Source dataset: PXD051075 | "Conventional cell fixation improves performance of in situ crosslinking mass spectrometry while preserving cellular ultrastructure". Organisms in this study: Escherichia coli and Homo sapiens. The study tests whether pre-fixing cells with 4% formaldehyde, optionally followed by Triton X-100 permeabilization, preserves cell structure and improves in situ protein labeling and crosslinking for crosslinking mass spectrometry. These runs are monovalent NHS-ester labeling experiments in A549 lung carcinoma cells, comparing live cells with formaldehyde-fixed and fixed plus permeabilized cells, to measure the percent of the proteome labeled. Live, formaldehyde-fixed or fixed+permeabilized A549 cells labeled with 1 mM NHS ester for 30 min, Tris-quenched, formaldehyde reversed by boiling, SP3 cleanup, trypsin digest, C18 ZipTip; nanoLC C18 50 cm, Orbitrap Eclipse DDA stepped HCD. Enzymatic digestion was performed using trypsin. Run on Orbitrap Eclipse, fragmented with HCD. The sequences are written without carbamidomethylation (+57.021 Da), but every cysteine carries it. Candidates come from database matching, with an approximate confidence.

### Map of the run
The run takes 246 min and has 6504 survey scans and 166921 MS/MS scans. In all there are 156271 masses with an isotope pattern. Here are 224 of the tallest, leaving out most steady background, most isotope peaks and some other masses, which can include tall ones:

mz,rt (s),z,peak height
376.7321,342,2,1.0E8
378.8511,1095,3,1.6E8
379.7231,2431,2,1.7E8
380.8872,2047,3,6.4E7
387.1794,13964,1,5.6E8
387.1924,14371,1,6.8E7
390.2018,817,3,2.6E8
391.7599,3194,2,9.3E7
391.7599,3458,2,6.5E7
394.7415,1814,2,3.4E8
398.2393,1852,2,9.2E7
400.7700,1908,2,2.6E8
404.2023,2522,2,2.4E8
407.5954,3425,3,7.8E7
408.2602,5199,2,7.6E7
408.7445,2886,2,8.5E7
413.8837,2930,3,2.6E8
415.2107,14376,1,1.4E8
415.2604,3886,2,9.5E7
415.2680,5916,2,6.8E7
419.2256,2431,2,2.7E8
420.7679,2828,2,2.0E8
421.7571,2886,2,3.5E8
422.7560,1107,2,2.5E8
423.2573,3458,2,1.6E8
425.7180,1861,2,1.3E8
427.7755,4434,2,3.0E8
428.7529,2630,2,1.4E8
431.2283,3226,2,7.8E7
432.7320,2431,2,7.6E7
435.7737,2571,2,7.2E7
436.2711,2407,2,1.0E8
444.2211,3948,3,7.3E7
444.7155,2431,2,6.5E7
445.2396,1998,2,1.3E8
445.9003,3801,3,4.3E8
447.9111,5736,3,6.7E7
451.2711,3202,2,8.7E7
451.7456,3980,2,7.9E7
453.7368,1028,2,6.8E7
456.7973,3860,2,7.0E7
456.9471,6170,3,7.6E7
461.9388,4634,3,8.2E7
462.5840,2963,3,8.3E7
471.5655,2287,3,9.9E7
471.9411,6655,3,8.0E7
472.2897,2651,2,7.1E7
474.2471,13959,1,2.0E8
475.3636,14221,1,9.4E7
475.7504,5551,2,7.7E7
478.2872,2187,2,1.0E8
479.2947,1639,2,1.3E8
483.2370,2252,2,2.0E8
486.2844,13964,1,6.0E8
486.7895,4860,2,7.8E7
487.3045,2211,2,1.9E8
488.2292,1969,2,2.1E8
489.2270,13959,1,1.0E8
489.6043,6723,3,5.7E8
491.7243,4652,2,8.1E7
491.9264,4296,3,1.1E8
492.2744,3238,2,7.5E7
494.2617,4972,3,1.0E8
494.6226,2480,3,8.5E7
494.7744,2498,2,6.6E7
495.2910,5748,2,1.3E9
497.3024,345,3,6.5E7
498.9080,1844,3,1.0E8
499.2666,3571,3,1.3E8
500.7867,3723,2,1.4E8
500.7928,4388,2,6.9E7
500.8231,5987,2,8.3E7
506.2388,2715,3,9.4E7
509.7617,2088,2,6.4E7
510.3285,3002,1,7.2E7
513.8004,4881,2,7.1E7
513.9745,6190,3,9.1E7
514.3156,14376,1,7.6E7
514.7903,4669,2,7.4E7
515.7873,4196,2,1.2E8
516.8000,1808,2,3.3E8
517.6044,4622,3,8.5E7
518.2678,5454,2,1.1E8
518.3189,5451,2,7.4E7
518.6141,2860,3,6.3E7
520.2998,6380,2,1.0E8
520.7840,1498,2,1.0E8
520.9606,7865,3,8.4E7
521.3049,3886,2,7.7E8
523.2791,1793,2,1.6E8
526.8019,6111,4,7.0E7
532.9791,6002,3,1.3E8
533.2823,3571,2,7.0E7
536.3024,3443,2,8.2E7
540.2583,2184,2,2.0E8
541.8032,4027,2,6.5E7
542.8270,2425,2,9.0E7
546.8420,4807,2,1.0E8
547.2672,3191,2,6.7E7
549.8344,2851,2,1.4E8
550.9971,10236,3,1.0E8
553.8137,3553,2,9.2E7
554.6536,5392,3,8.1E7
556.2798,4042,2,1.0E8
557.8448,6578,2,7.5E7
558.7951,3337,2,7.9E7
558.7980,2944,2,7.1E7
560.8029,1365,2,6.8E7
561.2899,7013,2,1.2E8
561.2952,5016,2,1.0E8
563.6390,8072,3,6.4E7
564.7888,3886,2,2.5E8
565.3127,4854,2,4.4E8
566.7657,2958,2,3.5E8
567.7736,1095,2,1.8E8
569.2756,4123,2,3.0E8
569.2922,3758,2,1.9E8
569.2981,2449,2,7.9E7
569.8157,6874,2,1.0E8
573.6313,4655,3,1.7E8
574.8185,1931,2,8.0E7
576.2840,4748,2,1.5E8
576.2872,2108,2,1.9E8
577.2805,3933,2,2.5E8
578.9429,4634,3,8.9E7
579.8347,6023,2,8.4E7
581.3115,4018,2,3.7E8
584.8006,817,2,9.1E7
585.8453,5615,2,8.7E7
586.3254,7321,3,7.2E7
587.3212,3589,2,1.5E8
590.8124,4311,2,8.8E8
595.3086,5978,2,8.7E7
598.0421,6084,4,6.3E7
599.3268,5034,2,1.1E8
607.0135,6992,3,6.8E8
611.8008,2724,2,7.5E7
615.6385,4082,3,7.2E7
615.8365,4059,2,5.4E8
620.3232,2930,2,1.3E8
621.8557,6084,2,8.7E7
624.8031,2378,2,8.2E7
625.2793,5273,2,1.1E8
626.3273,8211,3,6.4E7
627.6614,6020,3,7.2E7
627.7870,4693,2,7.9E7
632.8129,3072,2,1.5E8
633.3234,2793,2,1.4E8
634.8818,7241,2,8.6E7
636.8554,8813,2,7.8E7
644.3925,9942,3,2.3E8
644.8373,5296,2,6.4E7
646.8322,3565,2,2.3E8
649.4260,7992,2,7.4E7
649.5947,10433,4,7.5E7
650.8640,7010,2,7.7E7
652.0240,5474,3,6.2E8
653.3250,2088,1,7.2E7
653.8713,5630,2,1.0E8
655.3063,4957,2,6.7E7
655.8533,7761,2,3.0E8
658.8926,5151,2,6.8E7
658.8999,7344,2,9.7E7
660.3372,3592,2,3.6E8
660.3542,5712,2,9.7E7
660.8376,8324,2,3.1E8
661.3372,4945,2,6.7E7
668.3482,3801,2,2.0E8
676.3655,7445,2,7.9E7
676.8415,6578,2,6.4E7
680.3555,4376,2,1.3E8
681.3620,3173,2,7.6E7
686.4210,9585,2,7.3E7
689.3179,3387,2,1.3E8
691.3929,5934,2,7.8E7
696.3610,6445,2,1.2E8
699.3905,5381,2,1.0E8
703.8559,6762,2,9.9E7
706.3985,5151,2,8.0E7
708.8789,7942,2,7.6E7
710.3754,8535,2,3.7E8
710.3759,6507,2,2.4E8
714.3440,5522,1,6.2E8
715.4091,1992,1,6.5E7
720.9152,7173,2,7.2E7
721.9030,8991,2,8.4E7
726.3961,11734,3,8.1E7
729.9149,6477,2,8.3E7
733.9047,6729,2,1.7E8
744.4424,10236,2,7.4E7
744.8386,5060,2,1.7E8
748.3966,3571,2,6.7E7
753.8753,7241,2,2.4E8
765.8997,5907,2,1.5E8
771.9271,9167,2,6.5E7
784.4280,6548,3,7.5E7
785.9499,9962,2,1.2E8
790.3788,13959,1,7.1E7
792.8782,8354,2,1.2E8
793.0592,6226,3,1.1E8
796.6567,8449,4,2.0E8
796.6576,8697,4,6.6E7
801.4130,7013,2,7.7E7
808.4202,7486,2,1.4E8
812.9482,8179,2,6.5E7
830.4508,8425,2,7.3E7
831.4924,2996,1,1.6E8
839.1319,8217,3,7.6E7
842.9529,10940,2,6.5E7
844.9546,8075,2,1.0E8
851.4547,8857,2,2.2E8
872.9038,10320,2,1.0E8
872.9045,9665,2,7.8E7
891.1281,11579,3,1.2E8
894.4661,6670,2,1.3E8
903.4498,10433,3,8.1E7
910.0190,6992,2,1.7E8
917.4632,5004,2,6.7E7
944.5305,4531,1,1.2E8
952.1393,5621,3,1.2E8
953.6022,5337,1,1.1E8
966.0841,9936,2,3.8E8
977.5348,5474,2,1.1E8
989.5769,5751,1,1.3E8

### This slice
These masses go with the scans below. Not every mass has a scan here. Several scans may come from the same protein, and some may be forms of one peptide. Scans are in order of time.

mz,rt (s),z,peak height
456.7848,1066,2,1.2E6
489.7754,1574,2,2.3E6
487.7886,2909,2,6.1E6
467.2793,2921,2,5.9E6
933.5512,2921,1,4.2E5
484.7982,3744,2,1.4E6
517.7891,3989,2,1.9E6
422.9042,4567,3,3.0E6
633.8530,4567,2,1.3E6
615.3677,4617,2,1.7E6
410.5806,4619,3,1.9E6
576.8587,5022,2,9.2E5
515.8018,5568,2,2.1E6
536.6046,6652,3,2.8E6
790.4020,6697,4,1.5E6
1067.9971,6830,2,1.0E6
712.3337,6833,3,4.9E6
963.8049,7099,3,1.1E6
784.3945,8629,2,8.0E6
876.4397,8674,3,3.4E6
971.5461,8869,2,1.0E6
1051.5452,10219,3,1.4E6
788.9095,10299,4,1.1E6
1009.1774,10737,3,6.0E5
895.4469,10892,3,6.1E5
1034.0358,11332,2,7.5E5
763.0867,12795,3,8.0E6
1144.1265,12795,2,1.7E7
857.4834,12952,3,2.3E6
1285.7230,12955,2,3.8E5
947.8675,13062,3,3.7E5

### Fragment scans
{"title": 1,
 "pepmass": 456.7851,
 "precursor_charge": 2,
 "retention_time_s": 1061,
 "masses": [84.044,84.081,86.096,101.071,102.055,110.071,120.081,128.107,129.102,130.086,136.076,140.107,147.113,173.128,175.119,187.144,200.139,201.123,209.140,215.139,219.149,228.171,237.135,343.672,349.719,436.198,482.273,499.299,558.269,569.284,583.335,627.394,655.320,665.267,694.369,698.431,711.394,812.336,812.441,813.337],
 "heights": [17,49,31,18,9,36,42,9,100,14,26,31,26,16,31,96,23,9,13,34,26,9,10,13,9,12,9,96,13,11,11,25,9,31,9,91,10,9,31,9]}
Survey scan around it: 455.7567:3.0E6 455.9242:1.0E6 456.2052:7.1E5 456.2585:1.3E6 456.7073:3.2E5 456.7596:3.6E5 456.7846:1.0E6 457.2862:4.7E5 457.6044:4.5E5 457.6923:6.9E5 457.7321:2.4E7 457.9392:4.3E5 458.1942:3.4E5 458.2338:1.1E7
Fragment assignments: y(1) (175.119) | y(4) (499.299) | y(5) (627.394) | y(6) (698.431) | y(6)(2+) (349.719) | b(2) (215.139) | y(4)-17 (482.273) | a(2) (187.144) | imm K-17 (84.081) | imm L/I (86.096)
Hits: {"TLAKPNIR": 0.99}
Source protein: Trifunctional enzyme subunit beta, mitochondrial (HADHB, P55084)

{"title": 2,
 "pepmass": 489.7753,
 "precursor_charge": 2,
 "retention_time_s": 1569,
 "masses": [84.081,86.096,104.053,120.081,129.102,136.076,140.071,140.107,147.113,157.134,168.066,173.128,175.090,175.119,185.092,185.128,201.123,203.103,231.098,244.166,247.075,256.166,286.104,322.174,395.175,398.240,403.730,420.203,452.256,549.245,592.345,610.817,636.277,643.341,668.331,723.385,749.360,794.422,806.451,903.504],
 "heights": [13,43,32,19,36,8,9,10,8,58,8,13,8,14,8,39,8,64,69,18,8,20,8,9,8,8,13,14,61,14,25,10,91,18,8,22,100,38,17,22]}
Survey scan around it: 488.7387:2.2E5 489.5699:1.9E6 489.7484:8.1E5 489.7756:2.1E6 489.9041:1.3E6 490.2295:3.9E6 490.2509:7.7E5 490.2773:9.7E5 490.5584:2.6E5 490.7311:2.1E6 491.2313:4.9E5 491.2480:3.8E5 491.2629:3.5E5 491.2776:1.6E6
Fragment assignments: y(1) (147.113) | y(2) (244.166) | y(5) (592.345) | y(6) (723.385) | y(7) (794.422) | b(2) (185.128) | b(3) (256.166) | y(1)-18 (129.102) | a(2) (157.134) | imm K-17 (84.081) | imm L/I (86.096) | imm M (104.053) | imm Y (136.076)
Hits: {"ALAMGYKPK": 0.99}
Source protein: Trifunctional enzyme subunit beta, mitochondrial (HADHB, P55084)
Likely co-fragmented peptide: TEISEMNR [z=2] - y(1) (175.119) | b(2) (231.098) | y(3) (420.203) | y(4) (549.245) | y(5) (636.277) | y(6) (749.360)

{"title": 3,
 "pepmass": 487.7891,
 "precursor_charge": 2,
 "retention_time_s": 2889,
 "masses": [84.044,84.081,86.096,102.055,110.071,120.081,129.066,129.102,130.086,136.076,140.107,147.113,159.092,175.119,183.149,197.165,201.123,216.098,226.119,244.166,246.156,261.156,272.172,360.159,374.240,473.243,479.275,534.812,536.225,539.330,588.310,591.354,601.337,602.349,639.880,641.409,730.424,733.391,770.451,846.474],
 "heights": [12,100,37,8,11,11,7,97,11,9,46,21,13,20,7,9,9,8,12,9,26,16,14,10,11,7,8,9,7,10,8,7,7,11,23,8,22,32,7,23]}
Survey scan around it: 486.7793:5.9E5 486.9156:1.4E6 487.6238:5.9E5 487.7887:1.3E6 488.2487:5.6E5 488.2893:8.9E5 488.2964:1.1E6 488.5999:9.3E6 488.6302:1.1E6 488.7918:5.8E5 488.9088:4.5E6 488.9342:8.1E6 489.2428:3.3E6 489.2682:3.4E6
Fragment assignments: y(1) (147.113) | y(2) (261.156) | y(3) (374.240) | y(5) (602.349) | y(6) (733.391) | y(7) (846.474) | b(5) (601.337) | y(1)-18 (129.102) | y(1)-17 (130.086) | precursor-17(2+) (479.275) | MLD internal (360.159) | LMLD internal (473.243) | imm K-17 (84.081) | imm L/I (86.096)
Hits: {"KLMLDLNK": 0.99}
Source protein: Trifunctional enzyme subunit beta, mitochondrial (HADHB, P55084)

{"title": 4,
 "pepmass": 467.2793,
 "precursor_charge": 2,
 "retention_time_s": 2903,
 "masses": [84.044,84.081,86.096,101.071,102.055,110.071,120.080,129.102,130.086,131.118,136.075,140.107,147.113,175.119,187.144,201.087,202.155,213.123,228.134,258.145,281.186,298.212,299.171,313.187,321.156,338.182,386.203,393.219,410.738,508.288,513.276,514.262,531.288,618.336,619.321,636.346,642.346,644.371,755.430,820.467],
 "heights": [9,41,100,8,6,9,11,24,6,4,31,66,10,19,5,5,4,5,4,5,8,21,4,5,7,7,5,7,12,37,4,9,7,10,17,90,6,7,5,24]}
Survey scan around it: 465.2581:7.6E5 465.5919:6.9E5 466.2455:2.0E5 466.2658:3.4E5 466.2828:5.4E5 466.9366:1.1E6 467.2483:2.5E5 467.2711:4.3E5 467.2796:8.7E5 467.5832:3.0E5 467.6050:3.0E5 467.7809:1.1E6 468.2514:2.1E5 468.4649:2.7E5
Fragment assignments: y(1) (175.119) | y(2) (338.182) | y(4) (508.288) | y(5) (636.346) | y(6) (820.467) | y(6)(2+) (410.738) | b(2) (298.212) | y(2)-17 (321.156) | y(5)-17 (619.321) | b(2)-17 (281.186) | QGL internal (299.171) | K[+56.0262]Q internal (313.187) | imm Q-17 (84.044) | imm L/I (86.096) | imm Q (101.071) | imm Y (136.075)
Hits: {"LK[+56.0262]QGLYR": 0.90}
Source protein: ATP-citrate synthase (ACLY, P53396)

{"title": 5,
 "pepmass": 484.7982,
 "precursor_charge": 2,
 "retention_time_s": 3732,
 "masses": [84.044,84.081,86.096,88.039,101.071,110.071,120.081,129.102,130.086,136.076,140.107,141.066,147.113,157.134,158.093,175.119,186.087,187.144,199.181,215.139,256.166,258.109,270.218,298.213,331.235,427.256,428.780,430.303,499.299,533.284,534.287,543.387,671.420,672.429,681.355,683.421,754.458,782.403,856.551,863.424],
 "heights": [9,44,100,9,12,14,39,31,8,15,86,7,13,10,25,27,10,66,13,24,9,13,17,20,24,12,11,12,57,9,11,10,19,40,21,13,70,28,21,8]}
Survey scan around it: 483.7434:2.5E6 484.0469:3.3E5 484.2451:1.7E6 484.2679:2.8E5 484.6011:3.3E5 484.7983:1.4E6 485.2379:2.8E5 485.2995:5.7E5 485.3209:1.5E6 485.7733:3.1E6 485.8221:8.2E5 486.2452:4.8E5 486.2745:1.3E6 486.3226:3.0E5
Relative to scan 1, the neutral mass is about 56.03 Da heavier. The peaks in common include scan 1's b(2), y(1) and y(4). Shifted by that mass: scan 1's y(5) to 683.421, y(6) to 754.458.
Fragment assignments: y(1) (175.119) | y(4) (499.299) | y(5) (683.421) | y(6) (754.458) | b(2) (215.139) | y(1)-17 (158.093) | a(2) (187.144) | imm L/I (86.096)
Hits: {"TLAK[+56.0262]PNIR": 0.90}
Source protein: Trifunctional enzyme subunit beta, mitochondrial (HADHB, P55084)

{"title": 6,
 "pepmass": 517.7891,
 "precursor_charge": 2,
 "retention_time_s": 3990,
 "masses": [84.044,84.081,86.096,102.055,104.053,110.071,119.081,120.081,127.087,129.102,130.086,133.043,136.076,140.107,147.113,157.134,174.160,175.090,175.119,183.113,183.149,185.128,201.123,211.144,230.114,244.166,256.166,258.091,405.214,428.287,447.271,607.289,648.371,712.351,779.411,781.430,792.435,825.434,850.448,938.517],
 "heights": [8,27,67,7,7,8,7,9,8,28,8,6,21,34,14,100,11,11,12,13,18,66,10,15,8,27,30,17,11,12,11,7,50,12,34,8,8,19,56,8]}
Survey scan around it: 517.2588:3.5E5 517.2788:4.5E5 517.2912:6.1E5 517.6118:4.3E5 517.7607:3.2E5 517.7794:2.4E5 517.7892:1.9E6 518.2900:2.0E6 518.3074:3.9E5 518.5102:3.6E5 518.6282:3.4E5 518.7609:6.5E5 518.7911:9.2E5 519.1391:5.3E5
Against scan 2, the neutral mass is about 56.03 Da heavier. The peaks in common include scan 2's b(2), b(3), y(1) and y(2). Moved by the same mass: scan 2's y(5) to 648.371, y(6) to 779.411, y(7) to 850.448.
Fragment assignments: y(1) (147.113) | y(2) (244.166) | y(3) (428.287) | y(5) (648.371) | y(6) (779.411) | y(7) (850.448) | b(2) (185.128) | b(3) (256.166) | b(6) (607.289) | y(1)-18 (129.102) | y(1)-17 (130.086) | a(2) (157.134) | GYK[+56.0262] internal (405.214) | imm K-17 (84.081) | imm L/I (86.096) | imm M (104.053) | imm Y (136.076)
Hits: {"ALAMGYK[+56.0262]PK": 0.90}
Source protein: Trifunctional enzyme subunit beta, mitochondrial (HADHB, P55084)

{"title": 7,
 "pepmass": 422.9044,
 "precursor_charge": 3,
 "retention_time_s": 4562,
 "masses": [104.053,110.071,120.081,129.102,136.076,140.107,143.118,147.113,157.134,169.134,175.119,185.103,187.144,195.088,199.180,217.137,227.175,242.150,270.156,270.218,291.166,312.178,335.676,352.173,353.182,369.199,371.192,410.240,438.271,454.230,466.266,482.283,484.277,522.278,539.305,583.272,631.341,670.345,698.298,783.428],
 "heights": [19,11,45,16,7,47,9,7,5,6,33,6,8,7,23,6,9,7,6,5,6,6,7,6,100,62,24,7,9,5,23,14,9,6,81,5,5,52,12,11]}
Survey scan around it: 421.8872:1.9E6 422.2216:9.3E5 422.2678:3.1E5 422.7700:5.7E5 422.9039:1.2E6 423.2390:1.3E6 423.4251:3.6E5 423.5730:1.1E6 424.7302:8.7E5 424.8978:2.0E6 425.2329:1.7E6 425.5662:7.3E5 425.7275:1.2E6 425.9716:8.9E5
Fragment assignments: y(1) (175.119) | y(2) (312.178) | y(3) (369.199) | y(3)(2+) (185.103) | y(4) (482.283) | y(5) (539.305) | y(5)(2+) (270.156) | y(6) (670.345) | y(6)(2+) (335.676) | y(7) (783.428) | b(3) (371.192) | b(4) (484.277) | y(3)-17 (352.173) | y(5)-17 (522.278) | b(3)-18 (353.182) | b(4)-18 (466.266) | GH internal (195.088) | LI-28 internal (199.180) | LI internal (227.175) | GK[+56.0262] internal (242.150) | imm M (104.053) | imm H (110.071)
Hits: {"EGK[+56.0262]LIMGIGHR": 0.90}
Source protein: ATP-citrate synthase (ACLY, P53396)

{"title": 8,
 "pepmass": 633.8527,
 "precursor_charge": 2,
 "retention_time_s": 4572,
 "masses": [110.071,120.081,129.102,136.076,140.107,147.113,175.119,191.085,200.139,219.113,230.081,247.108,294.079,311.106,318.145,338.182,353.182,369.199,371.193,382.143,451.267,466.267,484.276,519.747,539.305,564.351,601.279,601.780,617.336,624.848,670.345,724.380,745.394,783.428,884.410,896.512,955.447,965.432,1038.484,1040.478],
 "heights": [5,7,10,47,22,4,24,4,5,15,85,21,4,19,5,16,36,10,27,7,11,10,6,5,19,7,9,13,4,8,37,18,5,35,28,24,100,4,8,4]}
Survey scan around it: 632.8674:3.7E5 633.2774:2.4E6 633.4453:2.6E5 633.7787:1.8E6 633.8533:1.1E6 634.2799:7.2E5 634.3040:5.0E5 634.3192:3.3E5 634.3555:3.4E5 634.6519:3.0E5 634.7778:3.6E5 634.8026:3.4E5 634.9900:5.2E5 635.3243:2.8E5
Same neutral mass as scan 7, in a different charge state and at about the same time. The peaks in common include that scan's b(3), b(4), y(1), y(3), y(5), y(6) and y(7).
Fragment assignments: y(1) (175.119) | y(3) (369.199) | y(5) (539.305) | y(6) (670.345) | y(7) (783.428) | y(8) (896.512) | b(3) (371.193) | b(4) (484.276) | b(3)-18 (353.182) | b(4)-18 (466.267) | precursor-18(2+) (624.848) | imm H (110.071)
Hits: {"EGK[+56.0262]LIMGIGHR": 0.85}
Source protein: ATP-citrate synthase (ACLY, P53396)

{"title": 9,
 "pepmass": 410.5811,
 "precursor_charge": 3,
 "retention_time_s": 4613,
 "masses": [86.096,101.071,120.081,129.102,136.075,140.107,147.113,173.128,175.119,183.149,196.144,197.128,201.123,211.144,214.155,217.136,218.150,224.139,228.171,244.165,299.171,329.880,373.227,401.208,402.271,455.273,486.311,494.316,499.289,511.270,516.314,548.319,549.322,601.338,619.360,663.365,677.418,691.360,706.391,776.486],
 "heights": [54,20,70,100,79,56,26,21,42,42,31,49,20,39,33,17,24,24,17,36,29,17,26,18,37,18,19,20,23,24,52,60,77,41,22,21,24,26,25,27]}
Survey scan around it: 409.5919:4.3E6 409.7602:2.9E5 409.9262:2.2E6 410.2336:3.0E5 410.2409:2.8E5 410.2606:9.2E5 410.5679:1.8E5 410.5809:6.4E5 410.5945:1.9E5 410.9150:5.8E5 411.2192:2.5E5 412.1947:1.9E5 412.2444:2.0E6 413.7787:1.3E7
Against scan 3, this peptide measures about 255.16 Da heavier. Shared peaks include that scan's b(5) and y(1). Shifted by that mass: scan 3's y(2) to 516.314 (y(4) here).
Fragment assignments: y(1) (147.113) | y(2) (218.150) | y(3) (402.271) | y(4) (516.314) | b(3) (373.227) | b(4) (486.311) | b(5) (601.338) | y(1)-18 (129.102) | y(2)-17 (201.123) | y(4)-17 (499.289) | imm L/I (86.096)
Hits: {"KLMLDLNK[+56.0262]AK": 0.90}
Source protein: Trifunctional enzyme subunit beta, mitochondrial (HADHB, P55084)

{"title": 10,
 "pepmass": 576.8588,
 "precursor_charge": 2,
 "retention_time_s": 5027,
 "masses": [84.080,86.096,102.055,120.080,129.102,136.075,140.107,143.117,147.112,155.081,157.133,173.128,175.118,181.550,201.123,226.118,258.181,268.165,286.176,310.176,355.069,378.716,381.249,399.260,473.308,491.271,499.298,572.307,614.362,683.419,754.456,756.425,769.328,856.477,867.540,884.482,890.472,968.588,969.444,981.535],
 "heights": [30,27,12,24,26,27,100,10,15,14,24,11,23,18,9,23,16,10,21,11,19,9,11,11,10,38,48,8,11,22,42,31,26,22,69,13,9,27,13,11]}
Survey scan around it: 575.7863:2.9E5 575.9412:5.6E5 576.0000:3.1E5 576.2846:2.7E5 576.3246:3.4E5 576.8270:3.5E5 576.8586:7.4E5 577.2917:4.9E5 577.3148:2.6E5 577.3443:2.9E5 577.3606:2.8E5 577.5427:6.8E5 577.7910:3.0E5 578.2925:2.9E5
Relative to scan 5, this peptide measures about 184.12 Da heavier. Recurring here: scan 5's y(1), y(4), y(5) and y(6). Shifted by that mass: that scan's b(2) to 399.260 (b(3) here).
Fragment assignments: y(1) (175.118) | y(4) (499.298) | y(5) (683.419) | y(6) (754.456) | y(7) (867.540) | y(8) (968.588) | b(2) (286.176) | b(3) (399.260) | b(2)-18 (268.165) | b(3)-18 (381.249) | a(1) (157.133) | a(2) (258.181) | imm L/I (86.096)
Hits: {"K[+56.0262]TLAK[+56.0262]PNIR": 0.90}
Source protein: Trifunctional enzyme subunit beta, mitochondrial (HADHB, P55084)

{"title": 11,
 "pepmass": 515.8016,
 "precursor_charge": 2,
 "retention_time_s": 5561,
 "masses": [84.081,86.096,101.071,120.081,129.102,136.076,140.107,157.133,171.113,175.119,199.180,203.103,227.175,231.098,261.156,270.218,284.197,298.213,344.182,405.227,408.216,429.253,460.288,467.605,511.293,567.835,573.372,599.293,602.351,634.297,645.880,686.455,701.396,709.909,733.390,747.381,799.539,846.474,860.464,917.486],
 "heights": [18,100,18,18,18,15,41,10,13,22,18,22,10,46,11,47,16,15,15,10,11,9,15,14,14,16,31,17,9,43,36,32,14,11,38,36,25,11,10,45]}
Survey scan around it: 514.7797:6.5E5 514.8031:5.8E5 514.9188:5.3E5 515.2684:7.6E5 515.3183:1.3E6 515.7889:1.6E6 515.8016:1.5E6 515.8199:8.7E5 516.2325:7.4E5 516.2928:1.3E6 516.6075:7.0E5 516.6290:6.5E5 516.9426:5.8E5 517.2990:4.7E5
Against scan 3, the neutral mass is about 56.02 Da heavier. Shared peaks include that scan's y(2), y(5), y(6) and y(7).
Fragment assignments: y(2) (261.156) | y(5) (602.351) | y(6) (733.390) | y(7) (846.474) | b(2) (298.213) | b(3) (429.253) | y(1)-18 (129.102) | a(1) (157.133) | a(2) (270.218) | imm K-17 (84.081) | imm L/I (86.096)
Hits: {"K[+56.0262]LMLDLNK": 0.70}
Source protein: Trifunctional enzyme subunit beta, mitochondrial (HADHB, P55084), if the peptide is right

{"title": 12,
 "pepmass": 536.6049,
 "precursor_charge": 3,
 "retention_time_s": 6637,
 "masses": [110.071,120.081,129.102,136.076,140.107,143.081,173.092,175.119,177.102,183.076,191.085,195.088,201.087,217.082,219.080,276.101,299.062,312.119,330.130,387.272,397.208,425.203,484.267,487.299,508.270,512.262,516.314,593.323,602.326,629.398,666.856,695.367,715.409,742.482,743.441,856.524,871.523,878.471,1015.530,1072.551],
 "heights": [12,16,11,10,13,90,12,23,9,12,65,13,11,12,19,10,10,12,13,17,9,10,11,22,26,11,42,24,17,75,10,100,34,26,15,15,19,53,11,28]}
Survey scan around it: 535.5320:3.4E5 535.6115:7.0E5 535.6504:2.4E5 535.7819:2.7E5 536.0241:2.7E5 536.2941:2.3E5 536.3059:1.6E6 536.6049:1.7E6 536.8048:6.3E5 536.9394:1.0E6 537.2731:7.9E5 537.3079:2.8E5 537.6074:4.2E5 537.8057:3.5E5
Fragment assignments: y(1) (175.119) | y(3) (487.299) | y(4) (602.326) | y(5) (715.409) | y(6) (878.471) | y(7) (1015.530) | y(7)(2+) (508.270) | y(8) (1072.551) | y(9)(2+) (593.323) | y(10)(2+) (666.856) | y(11)(2+) (695.367) | b(2) (219.080) | b(3) (276.101) | a(2) (191.085) | GH internal (195.088) | imm H (110.071) | imm F (120.081) | imm Y (136.076)
Hits: {"SMGFIGHYLDQK[+56.0262]R": 0.85}
Source protein: ATP-citrate synthase (ACLY, P53396)

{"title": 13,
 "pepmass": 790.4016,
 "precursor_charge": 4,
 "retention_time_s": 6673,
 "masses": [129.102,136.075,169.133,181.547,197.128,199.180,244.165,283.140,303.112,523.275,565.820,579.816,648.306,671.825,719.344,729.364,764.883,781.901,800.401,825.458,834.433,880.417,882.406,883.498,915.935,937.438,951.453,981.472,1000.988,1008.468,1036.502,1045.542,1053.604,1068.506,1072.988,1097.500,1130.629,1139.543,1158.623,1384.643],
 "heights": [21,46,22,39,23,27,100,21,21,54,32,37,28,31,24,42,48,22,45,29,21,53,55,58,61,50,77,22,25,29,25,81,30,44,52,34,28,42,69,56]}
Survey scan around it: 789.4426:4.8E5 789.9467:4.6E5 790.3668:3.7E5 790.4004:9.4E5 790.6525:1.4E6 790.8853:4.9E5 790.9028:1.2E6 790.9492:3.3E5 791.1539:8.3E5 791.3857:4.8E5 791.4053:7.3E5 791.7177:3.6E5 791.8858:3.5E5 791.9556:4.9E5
Fragment assignments: y(2) (244.165) | y(14)(2+) (729.364) | y(15)(2+) (764.883) | y(16)(2+) (800.401) | y(17)(2+) (880.417) | y(18)(2+) (915.935) | y(19)(2+) (951.453) | b(7) (825.458) | b(9) (1045.542) | b(9)(2+) (523.275) | b(10) (1158.623) | b(10)(2+) (579.816) | y(1)-18 (129.102) | a(10) (1130.629) | AAC internal (303.112) | imm Y (136.075)
Hits: {"LRK[+56.0262]EGGQYGLVAACAAGGQGHAMIVEAYPK": 0.40}
Source protein: Trifunctional enzyme subunit beta, mitochondrial (HADHB, P55084), if the peptide is right

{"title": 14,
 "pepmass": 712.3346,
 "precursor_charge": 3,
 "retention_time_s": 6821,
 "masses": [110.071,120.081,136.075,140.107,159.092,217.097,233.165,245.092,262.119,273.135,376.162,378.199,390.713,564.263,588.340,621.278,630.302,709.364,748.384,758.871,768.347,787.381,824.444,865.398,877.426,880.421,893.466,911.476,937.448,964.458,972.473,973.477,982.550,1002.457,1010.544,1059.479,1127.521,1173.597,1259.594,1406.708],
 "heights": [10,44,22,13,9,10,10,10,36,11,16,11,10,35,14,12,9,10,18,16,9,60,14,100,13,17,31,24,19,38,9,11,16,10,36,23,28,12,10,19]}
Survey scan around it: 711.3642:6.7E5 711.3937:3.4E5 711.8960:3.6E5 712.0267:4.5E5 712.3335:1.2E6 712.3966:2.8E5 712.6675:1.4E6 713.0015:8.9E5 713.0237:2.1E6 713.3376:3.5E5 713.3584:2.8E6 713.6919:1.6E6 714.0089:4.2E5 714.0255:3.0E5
Fragment assignments: y(6) (621.278) | y(7) (768.347) | y(8) (865.398) | y(9) (1002.457) | y(10) (1059.479) | y(12) (1259.594) | y(12)(2+) (630.302) | y(15)(2+) (758.871) | y(16)(2+) (787.381) | y(17)(2+) (880.421) | y(18)(2+) (937.448) | b(2) (262.119) | b(3) (376.162) | b(2)-17 (245.092) | imm H (110.071) | imm F (120.081) | imm W (159.092)
Hits: {"FNNWGGSLSLGHPFGATGCR": 0.99}
Source protein: Trifunctional enzyme subunit beta, mitochondrial (HADHB, P55084)

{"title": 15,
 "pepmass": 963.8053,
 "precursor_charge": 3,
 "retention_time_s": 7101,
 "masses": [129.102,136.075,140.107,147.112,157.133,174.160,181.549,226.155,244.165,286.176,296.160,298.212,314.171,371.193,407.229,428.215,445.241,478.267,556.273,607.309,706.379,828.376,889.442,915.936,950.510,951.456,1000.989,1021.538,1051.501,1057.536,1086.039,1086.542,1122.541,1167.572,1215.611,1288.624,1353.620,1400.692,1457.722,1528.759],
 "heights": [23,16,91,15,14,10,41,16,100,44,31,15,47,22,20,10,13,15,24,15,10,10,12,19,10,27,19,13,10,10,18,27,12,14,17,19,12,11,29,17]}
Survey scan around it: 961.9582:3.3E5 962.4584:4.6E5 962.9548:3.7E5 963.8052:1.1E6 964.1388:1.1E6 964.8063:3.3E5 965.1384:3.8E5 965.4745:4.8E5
Fragment assignments: y(1) (147.112) | y(2) (244.165) | y(3) (407.229) | y(4) (478.267) | y(5) (607.309) | y(6) (706.379) | y(8) (950.510) | y(9) (1021.538) | y(11) (1215.611) | y(13) (1400.692) | y(14) (1457.722) | y(15) (1528.759) | y(18)(2+) (915.936) | y(19)(2+) (951.456) | y(20)(2+) (1000.989) | y(21)(2+) (1057.536) | y(22)(2+) (1086.039) | y(23)(2+) (1167.572) | y(26)(2+) (1288.624) | b(2) (314.171) | b(3) (371.193) | b(4) (428.215) | b(5) (556.273) | b(8) (889.442) | y(1)-18 (129.102) | y(2)-18 (226.155) | b(2)-18 (296.160) | a(1) (157.133) | a(2) (286.176) | imm Y (136.075) | y(22)(2+) 13C (1086.542)
Hits: {"K[+56.0262]EGGQYGLVAACAAGGQGHAMIVEAYPK": 0.90}
Source protein: Trifunctional enzyme subunit beta, mitochondrial (HADHB, P55084)

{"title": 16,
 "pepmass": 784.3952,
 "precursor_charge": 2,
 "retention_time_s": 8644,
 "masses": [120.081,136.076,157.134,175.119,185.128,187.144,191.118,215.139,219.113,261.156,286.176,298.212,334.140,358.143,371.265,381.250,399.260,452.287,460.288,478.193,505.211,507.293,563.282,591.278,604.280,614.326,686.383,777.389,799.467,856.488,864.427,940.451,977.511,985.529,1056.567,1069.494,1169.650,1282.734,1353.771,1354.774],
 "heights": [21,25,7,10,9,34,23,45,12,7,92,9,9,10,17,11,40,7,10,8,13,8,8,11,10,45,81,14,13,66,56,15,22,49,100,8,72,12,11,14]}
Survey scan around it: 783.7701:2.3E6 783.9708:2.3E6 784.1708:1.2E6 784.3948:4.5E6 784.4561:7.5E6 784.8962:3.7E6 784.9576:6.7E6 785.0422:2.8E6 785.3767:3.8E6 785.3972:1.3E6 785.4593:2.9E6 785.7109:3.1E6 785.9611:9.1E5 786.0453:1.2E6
Fragment assignments: y(2) (261.156) | y(4) (507.293) | y(7) (864.427) | y(8) (977.511) | b(2) (219.113) | b(3) (334.140) | b(5) (478.193) | b(6) (591.278) | a(2) (191.118) | a(6) (563.282) | imm F (120.081)
Hits: {"AFDSGIIPMEFVNK": 0.99}
Source protein: ATP-citrate synthase (ACLY, P53396)
Likely co-fragmented peptide: TIAIIAEGIPEALTR [z=2] - y(1) (175.119) | b(2) (215.139) | b(3) (286.176) | b(4) (399.260) | y(4) (460.288) | y(6) (686.383) | y(7) (799.467) | y(8) (856.488) | y(9) (985.529) | y(10) (1056.567) | y(11) (1169.650) | y(12) (1282.734) | y(13) (1353.771)

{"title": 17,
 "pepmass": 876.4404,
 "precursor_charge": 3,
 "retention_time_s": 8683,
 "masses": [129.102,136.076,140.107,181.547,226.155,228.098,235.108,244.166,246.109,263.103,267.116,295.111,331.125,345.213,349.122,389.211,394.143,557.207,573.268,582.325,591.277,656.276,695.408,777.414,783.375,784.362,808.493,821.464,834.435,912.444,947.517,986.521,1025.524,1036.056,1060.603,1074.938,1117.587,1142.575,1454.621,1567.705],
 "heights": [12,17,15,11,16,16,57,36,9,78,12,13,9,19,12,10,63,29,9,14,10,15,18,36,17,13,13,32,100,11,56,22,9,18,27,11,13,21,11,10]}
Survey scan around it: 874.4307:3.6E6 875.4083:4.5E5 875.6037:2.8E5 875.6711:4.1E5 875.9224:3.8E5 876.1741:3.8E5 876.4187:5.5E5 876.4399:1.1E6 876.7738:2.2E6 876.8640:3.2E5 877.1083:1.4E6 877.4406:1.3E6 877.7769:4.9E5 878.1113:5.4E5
Fragment assignments: y(2) (244.166) | y(3) (345.213) | y(7) (777.414) | y(7)(2+) (389.211) | y(8) (834.435) | y(9) (947.517) | y(10) (1060.603) | y(15)(2+) (821.464) | y(18)(2+) (986.521) | y(19)(2+) (1036.056) | y(20)(2+) (1117.587) | b(2) (263.103) | b(3) (394.143) | b(4) (557.207) | b(5) (656.276) | b(12) (1454.621) | b(13) (1567.705) | b(13)(2+) (784.362) | y(1)-18 (129.102) | y(2)-18 (226.155) | a(2) (235.108) | MY-28 internal (267.116) | MY internal (295.111) | SQD internal (331.125) | PKDQL internal (582.325) | PKDQLL internal (695.408) | imm Y (136.076)
Hits: {"DFMYVSQDPKDQLLLGPTYATPK": 0.99}
Source protein: Trifunctional enzyme subunit beta, mitochondrial (HADHB, P55084)

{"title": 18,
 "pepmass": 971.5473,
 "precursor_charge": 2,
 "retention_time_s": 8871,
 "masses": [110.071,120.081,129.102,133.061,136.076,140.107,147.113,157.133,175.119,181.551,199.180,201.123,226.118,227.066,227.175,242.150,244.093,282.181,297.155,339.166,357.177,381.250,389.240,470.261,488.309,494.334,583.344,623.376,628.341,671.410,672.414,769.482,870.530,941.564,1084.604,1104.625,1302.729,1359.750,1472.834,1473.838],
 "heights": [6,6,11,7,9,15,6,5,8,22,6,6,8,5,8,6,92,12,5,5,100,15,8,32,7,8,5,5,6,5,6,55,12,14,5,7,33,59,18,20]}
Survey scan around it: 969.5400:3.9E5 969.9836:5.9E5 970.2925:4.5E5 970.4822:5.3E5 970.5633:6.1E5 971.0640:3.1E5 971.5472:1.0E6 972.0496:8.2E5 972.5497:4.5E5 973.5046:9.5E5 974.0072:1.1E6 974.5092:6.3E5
Fragment assignments: y(1) (147.113) | y(3) (389.240) | y(4) (488.309) | y(6) (769.482) | y(7) (870.530) | y(8) (941.564) | y(9) (1104.625) | y(11) (1302.729) | y(12) (1359.750) | y(13) (1472.834) | b(2) (244.093) | b(3) (357.177) | b(4) (470.261) | b(5) (583.344) | y(1)-18 (129.102) | b(2)-17 (227.066) | b(3)-18 (339.166) | LL-28 internal (199.180) | LL internal (227.175) | QL internal (242.150) | PK[+56.0262] internal (282.181) | PK[+56.0262]V internal (381.250) | PK[+56.0262]VL internal (494.334) | PK[+56.0262]VLE internal (623.376) | imm Y (136.076) | y(13) 13C (1473.838)
Hits: {"DQLLLGPTYATPK[+56.0262]VLEK": 0.90}
Source protein: Trifunctional enzyme subunit beta, mitochondrial (HADHB, P55084)

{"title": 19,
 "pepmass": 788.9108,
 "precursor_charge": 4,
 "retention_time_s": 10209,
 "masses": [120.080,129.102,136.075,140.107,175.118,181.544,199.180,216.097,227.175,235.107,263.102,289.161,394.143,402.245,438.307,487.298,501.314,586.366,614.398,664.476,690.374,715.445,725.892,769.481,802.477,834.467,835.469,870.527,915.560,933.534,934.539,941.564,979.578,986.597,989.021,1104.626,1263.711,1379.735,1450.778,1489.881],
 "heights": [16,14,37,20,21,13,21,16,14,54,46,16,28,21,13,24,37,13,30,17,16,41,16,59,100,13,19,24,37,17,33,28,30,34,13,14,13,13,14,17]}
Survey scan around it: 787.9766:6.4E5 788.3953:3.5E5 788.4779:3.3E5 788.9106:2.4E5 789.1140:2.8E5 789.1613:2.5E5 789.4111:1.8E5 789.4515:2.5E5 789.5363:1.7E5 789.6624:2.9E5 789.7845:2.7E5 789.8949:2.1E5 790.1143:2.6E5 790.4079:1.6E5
Fragment assignments: y(6) (769.481) | y(7) (870.527) | y(8) (941.564) | y(9) (1104.626) | b(2) (263.102) | b(3) (394.143) | y(1)-18 (129.102) | a(2) (235.107) | imm F (120.080) | imm Y (136.075)
Hits: {"DFMYVSQDPKDQLLLGPTYATPK[+56.0262]VLEK": 0.40}
Source protein: Trifunctional enzyme subunit beta, mitochondrial (HADHB, P55084), if the peptide is right

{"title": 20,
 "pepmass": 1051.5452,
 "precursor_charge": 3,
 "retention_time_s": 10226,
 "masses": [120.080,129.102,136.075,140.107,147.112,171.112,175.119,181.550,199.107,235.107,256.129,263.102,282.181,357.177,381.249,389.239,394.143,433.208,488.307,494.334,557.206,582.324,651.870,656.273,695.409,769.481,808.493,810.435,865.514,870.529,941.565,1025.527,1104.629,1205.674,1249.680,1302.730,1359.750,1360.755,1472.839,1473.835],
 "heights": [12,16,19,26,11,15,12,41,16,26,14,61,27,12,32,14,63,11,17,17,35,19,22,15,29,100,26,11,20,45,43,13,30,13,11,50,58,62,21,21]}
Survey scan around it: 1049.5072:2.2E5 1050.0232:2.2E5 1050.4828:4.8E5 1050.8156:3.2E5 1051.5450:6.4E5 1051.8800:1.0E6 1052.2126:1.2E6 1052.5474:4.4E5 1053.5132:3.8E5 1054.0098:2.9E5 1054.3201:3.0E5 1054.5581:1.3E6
Against scan 18, the neutral mass is about 1210.53 Da heavier. Recurring here: scan 18's y(4), y(6), y(7), y(8), y(9), y(11), y(12) and y(13).
Fragment assignments: y(1) (147.112) | y(3) (389.239) | y(4) (488.307) | y(6) (769.481) | y(7) (870.529) | y(8) (941.565) | y(9) (1104.629) | y(10) (1205.674) | y(11) (1302.730) | y(11)(2+) (651.870) | y(12) (1359.750) | y(13) (1472.839) | b(2) (263.102) | b(3) (394.143) | b(4) (557.206) | b(5) (656.273) | y(1)-18 (129.102) | a(2) (235.107) | LG internal (171.112) | PT internal (199.107) | GPT internal (256.129) | PK[+56.0262] internal (282.181) | DQL internal (357.177) | PK[+56.0262]V internal (381.249) | PTYA internal (433.208) | PK[+56.0262]VL internal (494.334) | PKDQL internal (582.324) | PKDQLL internal (695.409) | imm F (120.080) | imm Y (136.075) | y(12) 13C (1360.755) | y(13) 13C (1473.835)
Hits: {"DFMYVSQDPKDQLLLGPTYATPK[+56.0262]VLEK": 0.90}
Source protein: Trifunctional enzyme subunit beta, mitochondrial (HADHB, P55084)

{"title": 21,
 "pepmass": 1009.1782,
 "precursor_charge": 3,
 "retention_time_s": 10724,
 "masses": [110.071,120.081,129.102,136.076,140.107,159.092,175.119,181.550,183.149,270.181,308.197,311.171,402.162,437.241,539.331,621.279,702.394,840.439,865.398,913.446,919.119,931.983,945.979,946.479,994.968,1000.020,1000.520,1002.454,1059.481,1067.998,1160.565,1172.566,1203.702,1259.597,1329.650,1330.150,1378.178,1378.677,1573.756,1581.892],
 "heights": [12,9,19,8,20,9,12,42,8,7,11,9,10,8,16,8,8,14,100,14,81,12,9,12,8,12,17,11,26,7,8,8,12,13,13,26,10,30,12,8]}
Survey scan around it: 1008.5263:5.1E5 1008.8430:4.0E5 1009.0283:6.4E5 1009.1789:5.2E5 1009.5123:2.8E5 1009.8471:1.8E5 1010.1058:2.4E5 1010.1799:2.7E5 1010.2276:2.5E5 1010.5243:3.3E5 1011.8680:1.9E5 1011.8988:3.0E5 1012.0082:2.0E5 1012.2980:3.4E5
Fragment assignments: y(1) (175.119) | y(6) (621.279) | y(8) (865.398) | y(9) (1002.454) | y(10) (1059.481) | y(11) (1172.566) | y(12) (1259.597) | y(16) (1573.756) | y(20)(2+) (1067.998) | y(24)(2+) (1329.650) | y(25)(2+) (1378.178) | y(25)(3+) (919.119) | b(3) (270.181) | a(2) (129.102) | LPP internal (308.197) | PPLE internal (437.241) | imm H (110.071) | imm F (120.081) | imm W (159.092) | y(24)(2+) 13C (1330.150) | y(25)(2+) 13C (1378.677)
Hits: {"VGLPPLEK[+56.0262]FNNWGGSLSLGHPFGATGCR selected as M+1": 0.40}
Source protein: Trifunctional enzyme subunit beta, mitochondrial (HADHB, P55084), if the peptide is right

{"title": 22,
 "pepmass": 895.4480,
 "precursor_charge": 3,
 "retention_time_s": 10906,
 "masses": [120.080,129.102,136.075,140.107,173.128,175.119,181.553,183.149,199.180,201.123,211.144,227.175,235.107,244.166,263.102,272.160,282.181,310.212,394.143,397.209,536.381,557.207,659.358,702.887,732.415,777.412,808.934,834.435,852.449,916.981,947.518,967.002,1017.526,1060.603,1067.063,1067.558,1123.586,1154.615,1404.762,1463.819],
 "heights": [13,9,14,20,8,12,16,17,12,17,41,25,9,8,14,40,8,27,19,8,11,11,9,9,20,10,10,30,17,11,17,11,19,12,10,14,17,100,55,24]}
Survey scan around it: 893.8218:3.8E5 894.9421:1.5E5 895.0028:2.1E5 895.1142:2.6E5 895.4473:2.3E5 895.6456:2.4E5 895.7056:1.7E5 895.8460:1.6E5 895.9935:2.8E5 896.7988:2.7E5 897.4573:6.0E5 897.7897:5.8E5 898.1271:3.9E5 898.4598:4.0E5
Fragment assignments: y(2) (244.166) | y(7) (777.412) | y(8) (834.435) | y(9) (947.518) | y(10) (1060.603) | b(2) (263.102) | b(3) (394.143) | b(4) (557.207) | y(1)-18 (129.102) | a(2) (235.107) | DPK[+56.0262] internal (397.209) | imm F (120.080) | imm Y (136.075)
Hits: {"DFMYVSQDPK[+56.0262]DQLLLGPTYATPK selected as M+1": 0.40}
Source protein: Trifunctional enzyme subunit beta, mitochondrial (HADHB, P55084), if the peptide is right

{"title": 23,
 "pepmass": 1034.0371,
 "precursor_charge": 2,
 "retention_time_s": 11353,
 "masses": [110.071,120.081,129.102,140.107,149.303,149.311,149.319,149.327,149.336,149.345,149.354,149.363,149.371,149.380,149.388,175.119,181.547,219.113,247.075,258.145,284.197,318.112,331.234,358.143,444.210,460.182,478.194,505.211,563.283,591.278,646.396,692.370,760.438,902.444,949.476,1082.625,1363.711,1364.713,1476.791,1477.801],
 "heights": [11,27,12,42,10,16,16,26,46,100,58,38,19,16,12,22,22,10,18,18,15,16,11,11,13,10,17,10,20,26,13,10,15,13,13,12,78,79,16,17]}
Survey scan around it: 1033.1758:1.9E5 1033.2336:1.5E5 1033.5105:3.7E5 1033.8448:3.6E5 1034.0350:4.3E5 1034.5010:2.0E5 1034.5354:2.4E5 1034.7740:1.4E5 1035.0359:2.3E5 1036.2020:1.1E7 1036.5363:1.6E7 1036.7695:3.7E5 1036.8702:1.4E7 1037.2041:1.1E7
Fragment assignments: y(2) (331.234) | y(4) (646.396) | y(5) (760.438) | y(10) (1363.711) | y(11) (1476.791) | b(2) (219.113) | b(5) (478.194) | b(6) (591.278) | y(1)-18 (129.102) | b(5)-18 (460.182) | a(6) (563.283) | SGI internal (258.145) | GII internal (284.197) | PME internal (358.143) | PMEF internal (505.211) | imm F (120.081) | y(10) 13C (1364.713) | y(11) 13C (1477.801)
Hits: {"AFDSGIIPMEFVNK[+56.0262]MK[+56.0262]K": 0.40}
Source protein: ATP-citrate synthase (ACLY, P53396), if the peptide is right

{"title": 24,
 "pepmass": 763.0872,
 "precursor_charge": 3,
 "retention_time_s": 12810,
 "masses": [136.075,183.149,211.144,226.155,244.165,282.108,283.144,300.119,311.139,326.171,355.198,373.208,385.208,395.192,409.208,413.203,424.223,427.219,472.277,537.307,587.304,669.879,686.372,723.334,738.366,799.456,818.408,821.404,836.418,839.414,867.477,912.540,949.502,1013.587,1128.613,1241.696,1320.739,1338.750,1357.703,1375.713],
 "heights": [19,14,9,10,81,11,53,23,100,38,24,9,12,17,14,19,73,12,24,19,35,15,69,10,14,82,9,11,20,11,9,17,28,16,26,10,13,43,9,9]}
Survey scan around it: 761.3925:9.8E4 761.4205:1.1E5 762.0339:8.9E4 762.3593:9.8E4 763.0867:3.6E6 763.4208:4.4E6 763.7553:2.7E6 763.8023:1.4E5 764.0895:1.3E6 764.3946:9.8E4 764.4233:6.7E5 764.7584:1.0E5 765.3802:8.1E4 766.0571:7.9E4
Fragment assignments: y(2) (244.165) | y(3) (373.208) | y(4) (472.277) | y(5) (587.304) | y(6) (686.372) | y(7) (799.456) | y(8) (912.540) | y(9) (1013.587) | y(10) (1128.613) | y(11) (1241.696) | y(12) (1338.750) | y(12)(2+) (669.879) | b(2) (311.139) | b(3) (424.223) | b(4) (537.307) | b(7) (836.418) | b(8) (949.502) | b(12) (1375.713) | y(2)-18 (226.155) | y(3)-18 (355.198) | y(12)-18 (1320.739) | b(7)-18 (818.408) | b(12)-18 (1357.703) | a(2) (283.144) | LP-28 internal (183.149) | LP internal (211.144) | PDS-18 internal (282.108) | PDS internal (300.119) | LPD internal (326.171) | LPDS internal (413.203) | PLDT internal (427.219) | imm Y (136.075)
Hits: {"YFILPDSLPLDTLLVDVEPK": 0.99}
Source protein: Small nuclear ribonucleoprotein Sm D1 (SNRPD1, P62314)

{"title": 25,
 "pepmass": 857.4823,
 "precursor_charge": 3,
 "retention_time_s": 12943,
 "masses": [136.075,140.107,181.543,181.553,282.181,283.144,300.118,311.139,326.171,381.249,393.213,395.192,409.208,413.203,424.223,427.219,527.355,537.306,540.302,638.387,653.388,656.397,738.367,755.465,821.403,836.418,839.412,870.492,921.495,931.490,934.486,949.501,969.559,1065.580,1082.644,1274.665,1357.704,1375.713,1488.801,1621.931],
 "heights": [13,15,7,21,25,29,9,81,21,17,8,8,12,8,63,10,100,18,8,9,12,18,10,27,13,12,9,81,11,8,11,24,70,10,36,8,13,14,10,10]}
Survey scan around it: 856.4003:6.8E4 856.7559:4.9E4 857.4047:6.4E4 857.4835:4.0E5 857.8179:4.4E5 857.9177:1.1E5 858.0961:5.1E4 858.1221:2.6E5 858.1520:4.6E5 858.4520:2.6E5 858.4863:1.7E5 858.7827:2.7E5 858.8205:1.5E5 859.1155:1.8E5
Compared with scan 24, the neutral mass is about 283.19 Da heavier. Shared peaks include that scan's b(2), b(3), b(4), b(7), b(8) and b(12). Moved by the same mass: scan 24's y(2) to 527.355 (y(4) here), y(3) to 656.397 (y(5) here), y(4) to 755.465 (y(6) here), y(5) to 870.492 (y(7) here), y(6) to 969.559 (y(8) here).
Fragment assignments: y(4) (527.355) | y(5) (656.397) | y(6) (755.465) | y(7) (870.492) | y(8) (969.559) | y(9) (1082.644) | y(14) (1621.931) | b(2) (311.139) | b(3) (424.223) | b(4) (537.306) | b(7) (836.418) | b(8) (949.501) | b(11) (1274.665) | b(12) (1375.713) | b(13) (1488.801) | y(5)-18 (638.387) | b(8)-18 (931.490) | b(12)-18 (1357.704) | a(2) (283.144) | PK[+56.0262] internal (282.181) | PDS internal (300.118) | LPD internal (326.171) | PK[+56.0262]V internal (381.249) | LPDS internal (413.203) | PLDT internal (427.219) | PLDTL internal (540.302) | PLDTLL internal (653.388) | imm Y (136.075)
Hits: {"YFILPDSLPLDTLLVDVEPK[+56.0262]VK": 0.90}
Source protein: Small nuclear ribonucleoprotein Sm D1 (SNRPD1, P62314)

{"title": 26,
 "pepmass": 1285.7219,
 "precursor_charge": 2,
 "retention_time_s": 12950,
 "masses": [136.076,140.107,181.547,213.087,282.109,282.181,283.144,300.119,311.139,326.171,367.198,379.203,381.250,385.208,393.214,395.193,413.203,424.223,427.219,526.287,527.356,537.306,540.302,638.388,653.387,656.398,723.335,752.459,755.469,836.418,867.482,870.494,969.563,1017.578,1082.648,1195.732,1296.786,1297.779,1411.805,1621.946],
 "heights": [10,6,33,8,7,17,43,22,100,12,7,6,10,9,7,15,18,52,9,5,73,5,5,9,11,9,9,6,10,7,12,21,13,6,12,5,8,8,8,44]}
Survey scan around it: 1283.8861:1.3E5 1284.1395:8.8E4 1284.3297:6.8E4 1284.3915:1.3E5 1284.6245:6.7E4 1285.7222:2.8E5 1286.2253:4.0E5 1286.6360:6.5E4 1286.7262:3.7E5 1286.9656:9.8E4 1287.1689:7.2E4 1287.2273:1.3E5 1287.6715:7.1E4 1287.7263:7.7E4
Same neutral mass as scan 25, at another charge and at about the same time. The peaks in common include scan 25's b(7), y(4), y(5), y(6), y(7), y(8), y(9) and y(14).
Fragment assignments: y(4) (527.356) | y(5) (656.398) | y(6) (755.469) | y(7) (870.494) | y(8) (969.563) | y(9) (1082.648) | y(10) (1195.732) | y(11) (1296.786) | y(12) (1411.805) | y(14) (1621.946) | y(18)(2+) (1017.578) | b(2) (311.139) | b(3) (424.223) | b(4) (537.306) | b(7) (836.418) | y(5)-18 (638.388) | a(2) (283.144) | PD internal (213.087) | PDS-18 internal (282.109) | PK[+56.0262] internal (282.181) | PDS internal (300.119) | LPD internal (326.171) | PK[+56.0262]V internal (381.250) | LPDS internal (413.203) | PLDT internal (427.219) | PLDTL internal (540.302) | PLDTLL internal (653.387) | imm Y (136.076) | y(11) 13C (1297.779)
Hits: {"YFILPDSLPLDTLLVDVEPK[+56.0262]VK": 0.85}
Source protein: Small nuclear ribonucleoprotein Sm D1 (SNRPD1, P62314)

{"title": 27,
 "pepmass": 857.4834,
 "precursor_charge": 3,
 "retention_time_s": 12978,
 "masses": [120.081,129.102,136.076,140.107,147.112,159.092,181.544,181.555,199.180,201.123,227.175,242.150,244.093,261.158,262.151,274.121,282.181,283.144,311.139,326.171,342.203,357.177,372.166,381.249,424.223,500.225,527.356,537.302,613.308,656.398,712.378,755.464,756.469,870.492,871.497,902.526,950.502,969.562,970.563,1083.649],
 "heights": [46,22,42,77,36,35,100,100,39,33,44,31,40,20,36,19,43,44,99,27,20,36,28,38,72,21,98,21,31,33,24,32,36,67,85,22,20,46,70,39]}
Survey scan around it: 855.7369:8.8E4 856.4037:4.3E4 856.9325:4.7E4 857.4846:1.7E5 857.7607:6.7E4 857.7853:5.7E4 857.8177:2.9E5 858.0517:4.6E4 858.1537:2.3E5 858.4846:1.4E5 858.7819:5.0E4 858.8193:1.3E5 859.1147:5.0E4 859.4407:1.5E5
Fragment assignments: y(1) (147.112) | y(4) (527.356) | y(5) (656.398) | y(6) (755.464) | y(7) (870.492) | y(8) (969.562) | b(2) (311.139) | b(3) (424.223) | b(4) (537.302) | y(1)-18 (129.102) | y(16)-18(2+) (902.526) | a(2) (283.144) | LPD internal (326.171) | PK[+56.0262]V internal (381.249) | imm F (120.081) | imm Y (136.076)
Hits: {"YFILPDSLPLDTLLVDVEPK[+56.0262]VK": 0.40}
Source protein: Small nuclear ribonucleoprotein Sm D1 (SNRPD1, P62314), if the peptide is right

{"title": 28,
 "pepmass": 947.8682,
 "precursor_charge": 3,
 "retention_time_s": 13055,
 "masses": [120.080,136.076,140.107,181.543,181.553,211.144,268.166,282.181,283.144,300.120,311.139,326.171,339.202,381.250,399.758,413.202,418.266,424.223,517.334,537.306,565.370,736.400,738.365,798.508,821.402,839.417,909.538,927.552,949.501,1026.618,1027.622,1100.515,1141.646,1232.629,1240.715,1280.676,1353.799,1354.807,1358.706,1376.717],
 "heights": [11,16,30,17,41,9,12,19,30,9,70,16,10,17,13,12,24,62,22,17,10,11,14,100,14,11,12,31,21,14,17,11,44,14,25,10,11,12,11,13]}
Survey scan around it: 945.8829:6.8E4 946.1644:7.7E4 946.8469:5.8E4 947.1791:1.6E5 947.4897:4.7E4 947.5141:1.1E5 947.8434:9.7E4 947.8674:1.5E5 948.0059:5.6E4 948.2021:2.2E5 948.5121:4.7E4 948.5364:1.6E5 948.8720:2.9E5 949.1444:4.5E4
Relative to scan 26, the neutral mass is about 271.15 Da heavier. Recurring here: that scan's b(2), b(3) and b(4). Moved by the same mass: scan 26's y(4) to 798.508 (y(6) here), y(5) to 927.552 (y(7) here), y(6) to 1026.618 (y(8) here), y(7) to 1141.646 (y(9) here), y(8) to 1240.715 (y(10) here).
Fragment assignments: y(3) (418.266) | y(4) (517.334) | y(6) (798.508) | y(6)(2+) (399.758) | y(7) (927.552) | y(8) (1026.618) | y(9) (1141.646) | y(10) (1240.715) | y(11) (1353.799) | b(2) (311.139) | b(3) (424.223) | b(4) (537.306) | b(8) (949.501) | y(7)-18 (909.538) | a(2) (283.144) | LP internal (211.144) | PK[+56.0262] internal (282.181) | PDS internal (300.120) | LPD internal (326.171) | PK[+56.0262]V internal (381.250) | LPDS internal (413.202) | PK[+56.0262]VK[+56.0262] internal (565.370) | imm F (120.080) | imm Y (136.076) | y(8) 13C (1027.622) | y(11) 13C (1354.807)
Hits: {"YFILPDSLPLDTLLVDVEPK[+56.0262]VK[+56.0262]SK": 0.90}
Source protein: Small nuclear ribonucleoprotein Sm D1 (SNRPD1, P62314)

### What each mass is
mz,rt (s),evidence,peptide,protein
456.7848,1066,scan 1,TLAKPNIR,HADHB
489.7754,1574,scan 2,ALAMGYKPK,HADHB
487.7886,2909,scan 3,KLMLDLNK,HADHB
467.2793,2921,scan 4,LK[+56.0262]QGLYR,ACLY
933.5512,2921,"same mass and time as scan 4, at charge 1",LK[+56.0262]QGLYR,ACLY
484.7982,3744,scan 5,TLAK[+56.0262]PNIR,HADHB
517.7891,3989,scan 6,ALAMGYK[+56.0262]PK,HADHB
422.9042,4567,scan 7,EGK[+56.0262]LIMGIGHR,ACLY
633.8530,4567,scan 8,EGK[+56.0262]LIMGIGHR,ACLY
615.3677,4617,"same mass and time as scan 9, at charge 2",KLMLDLNK[+56.0262]AK,HADHB
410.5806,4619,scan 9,KLMLDLNK[+56.0262]AK,HADHB
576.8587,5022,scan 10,K[+56.0262]TLAK[+56.0262]PNIR,HADHB
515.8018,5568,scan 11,K[+56.0262]LMLDLNK (uncertain),"HADHB, if the peptide is right"
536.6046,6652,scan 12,SMGFIGHYLDQK[+56.0262]R,ACLY
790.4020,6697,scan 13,LRK[+56.0262]EGGQYGLVAACAAGGQGHAMIVEAYPK (only a guess),"HADHB, if the peptide is right"
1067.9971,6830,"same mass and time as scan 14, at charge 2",FNNWGGSLSLGHPFGATGCR,HADHB
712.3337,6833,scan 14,FNNWGGSLSLGHPFGATGCR,HADHB
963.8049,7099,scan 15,K[+56.0262]EGGQYGLVAACAAGGQGHAMIVEAYPK,HADHB
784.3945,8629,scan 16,AFDSGIIPMEFVNK,ACLY
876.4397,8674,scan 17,DFMYVSQDPKDQLLLGPTYATPK,HADHB
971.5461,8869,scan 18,DQLLLGPTYATPK[+56.0262]VLEK,HADHB
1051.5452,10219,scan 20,DFMYVSQDPKDQLLLGPTYATPK[+56.0262]VLEK,HADHB
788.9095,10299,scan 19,DFMYVSQDPKDQLLLGPTYATPK[+56.0262]VLEK (only a guess),"HADHB, if the peptide is right"
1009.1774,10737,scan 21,VGLPPLEK[+56.0262]FNNWGGSLSLGHPFGATGCR selected as M+1 (only a guess),"HADHB, if the peptide is right"
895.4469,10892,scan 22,DFMYVSQDPK[+56.0262]DQLLLGPTYATPK selected as M+1 (only a guess),"HADHB, if the peptide is right"
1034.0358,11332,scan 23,AFDSGIIPMEFVNK[+56.0262]MK[+56.0262]K (only a guess),"ACLY, if the peptide is right"
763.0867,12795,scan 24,YFILPDSLPLDTLLVDVEPK,SNRPD1
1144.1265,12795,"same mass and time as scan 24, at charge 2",YFILPDSLPLDTLLVDVEPK,SNRPD1
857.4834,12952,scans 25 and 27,YFILPDSLPLDTLLVDVEPK[+56.0262]VK,SNRPD1
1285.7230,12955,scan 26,YFILPDSLPLDTLLVDVEPK[+56.0262]VK,SNRPD1
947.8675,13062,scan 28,YFILPDSLPLDTLLVDVEPK[+56.0262]VK[+56.0262]SK,SNRPD1

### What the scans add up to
- Scans 1, 2, 3, 5, 6, 9, 10, 14, 15, 17, 18 and 20: 10 peptides of Trifunctional enzyme subunit beta, mitochondrial (HADHB, P55084). These scans cover residues 44-52, 181-190, 326-334, 339-365, 417-436 and 447-474 of its 474 residues. Scans 11, 13, 19, 21 and 22 may belong here too.
- Scans 4, 7, 8, 12 and 16: 4 peptides of ATP-citrate synthase (ACLY, P53396). These scans cover residues 949-962, 966-976 and 1066-1085 of its 1101 residues. Scan 23 may belong here too.
- Scans 24, 25, 26 and 28: 3 peptides of Small nuclear ribonucleoprotein Sm D1 (SNRPD1, P62314). These scans cover residues 67-90 of its 119 residues. Scan 27 may belong here too.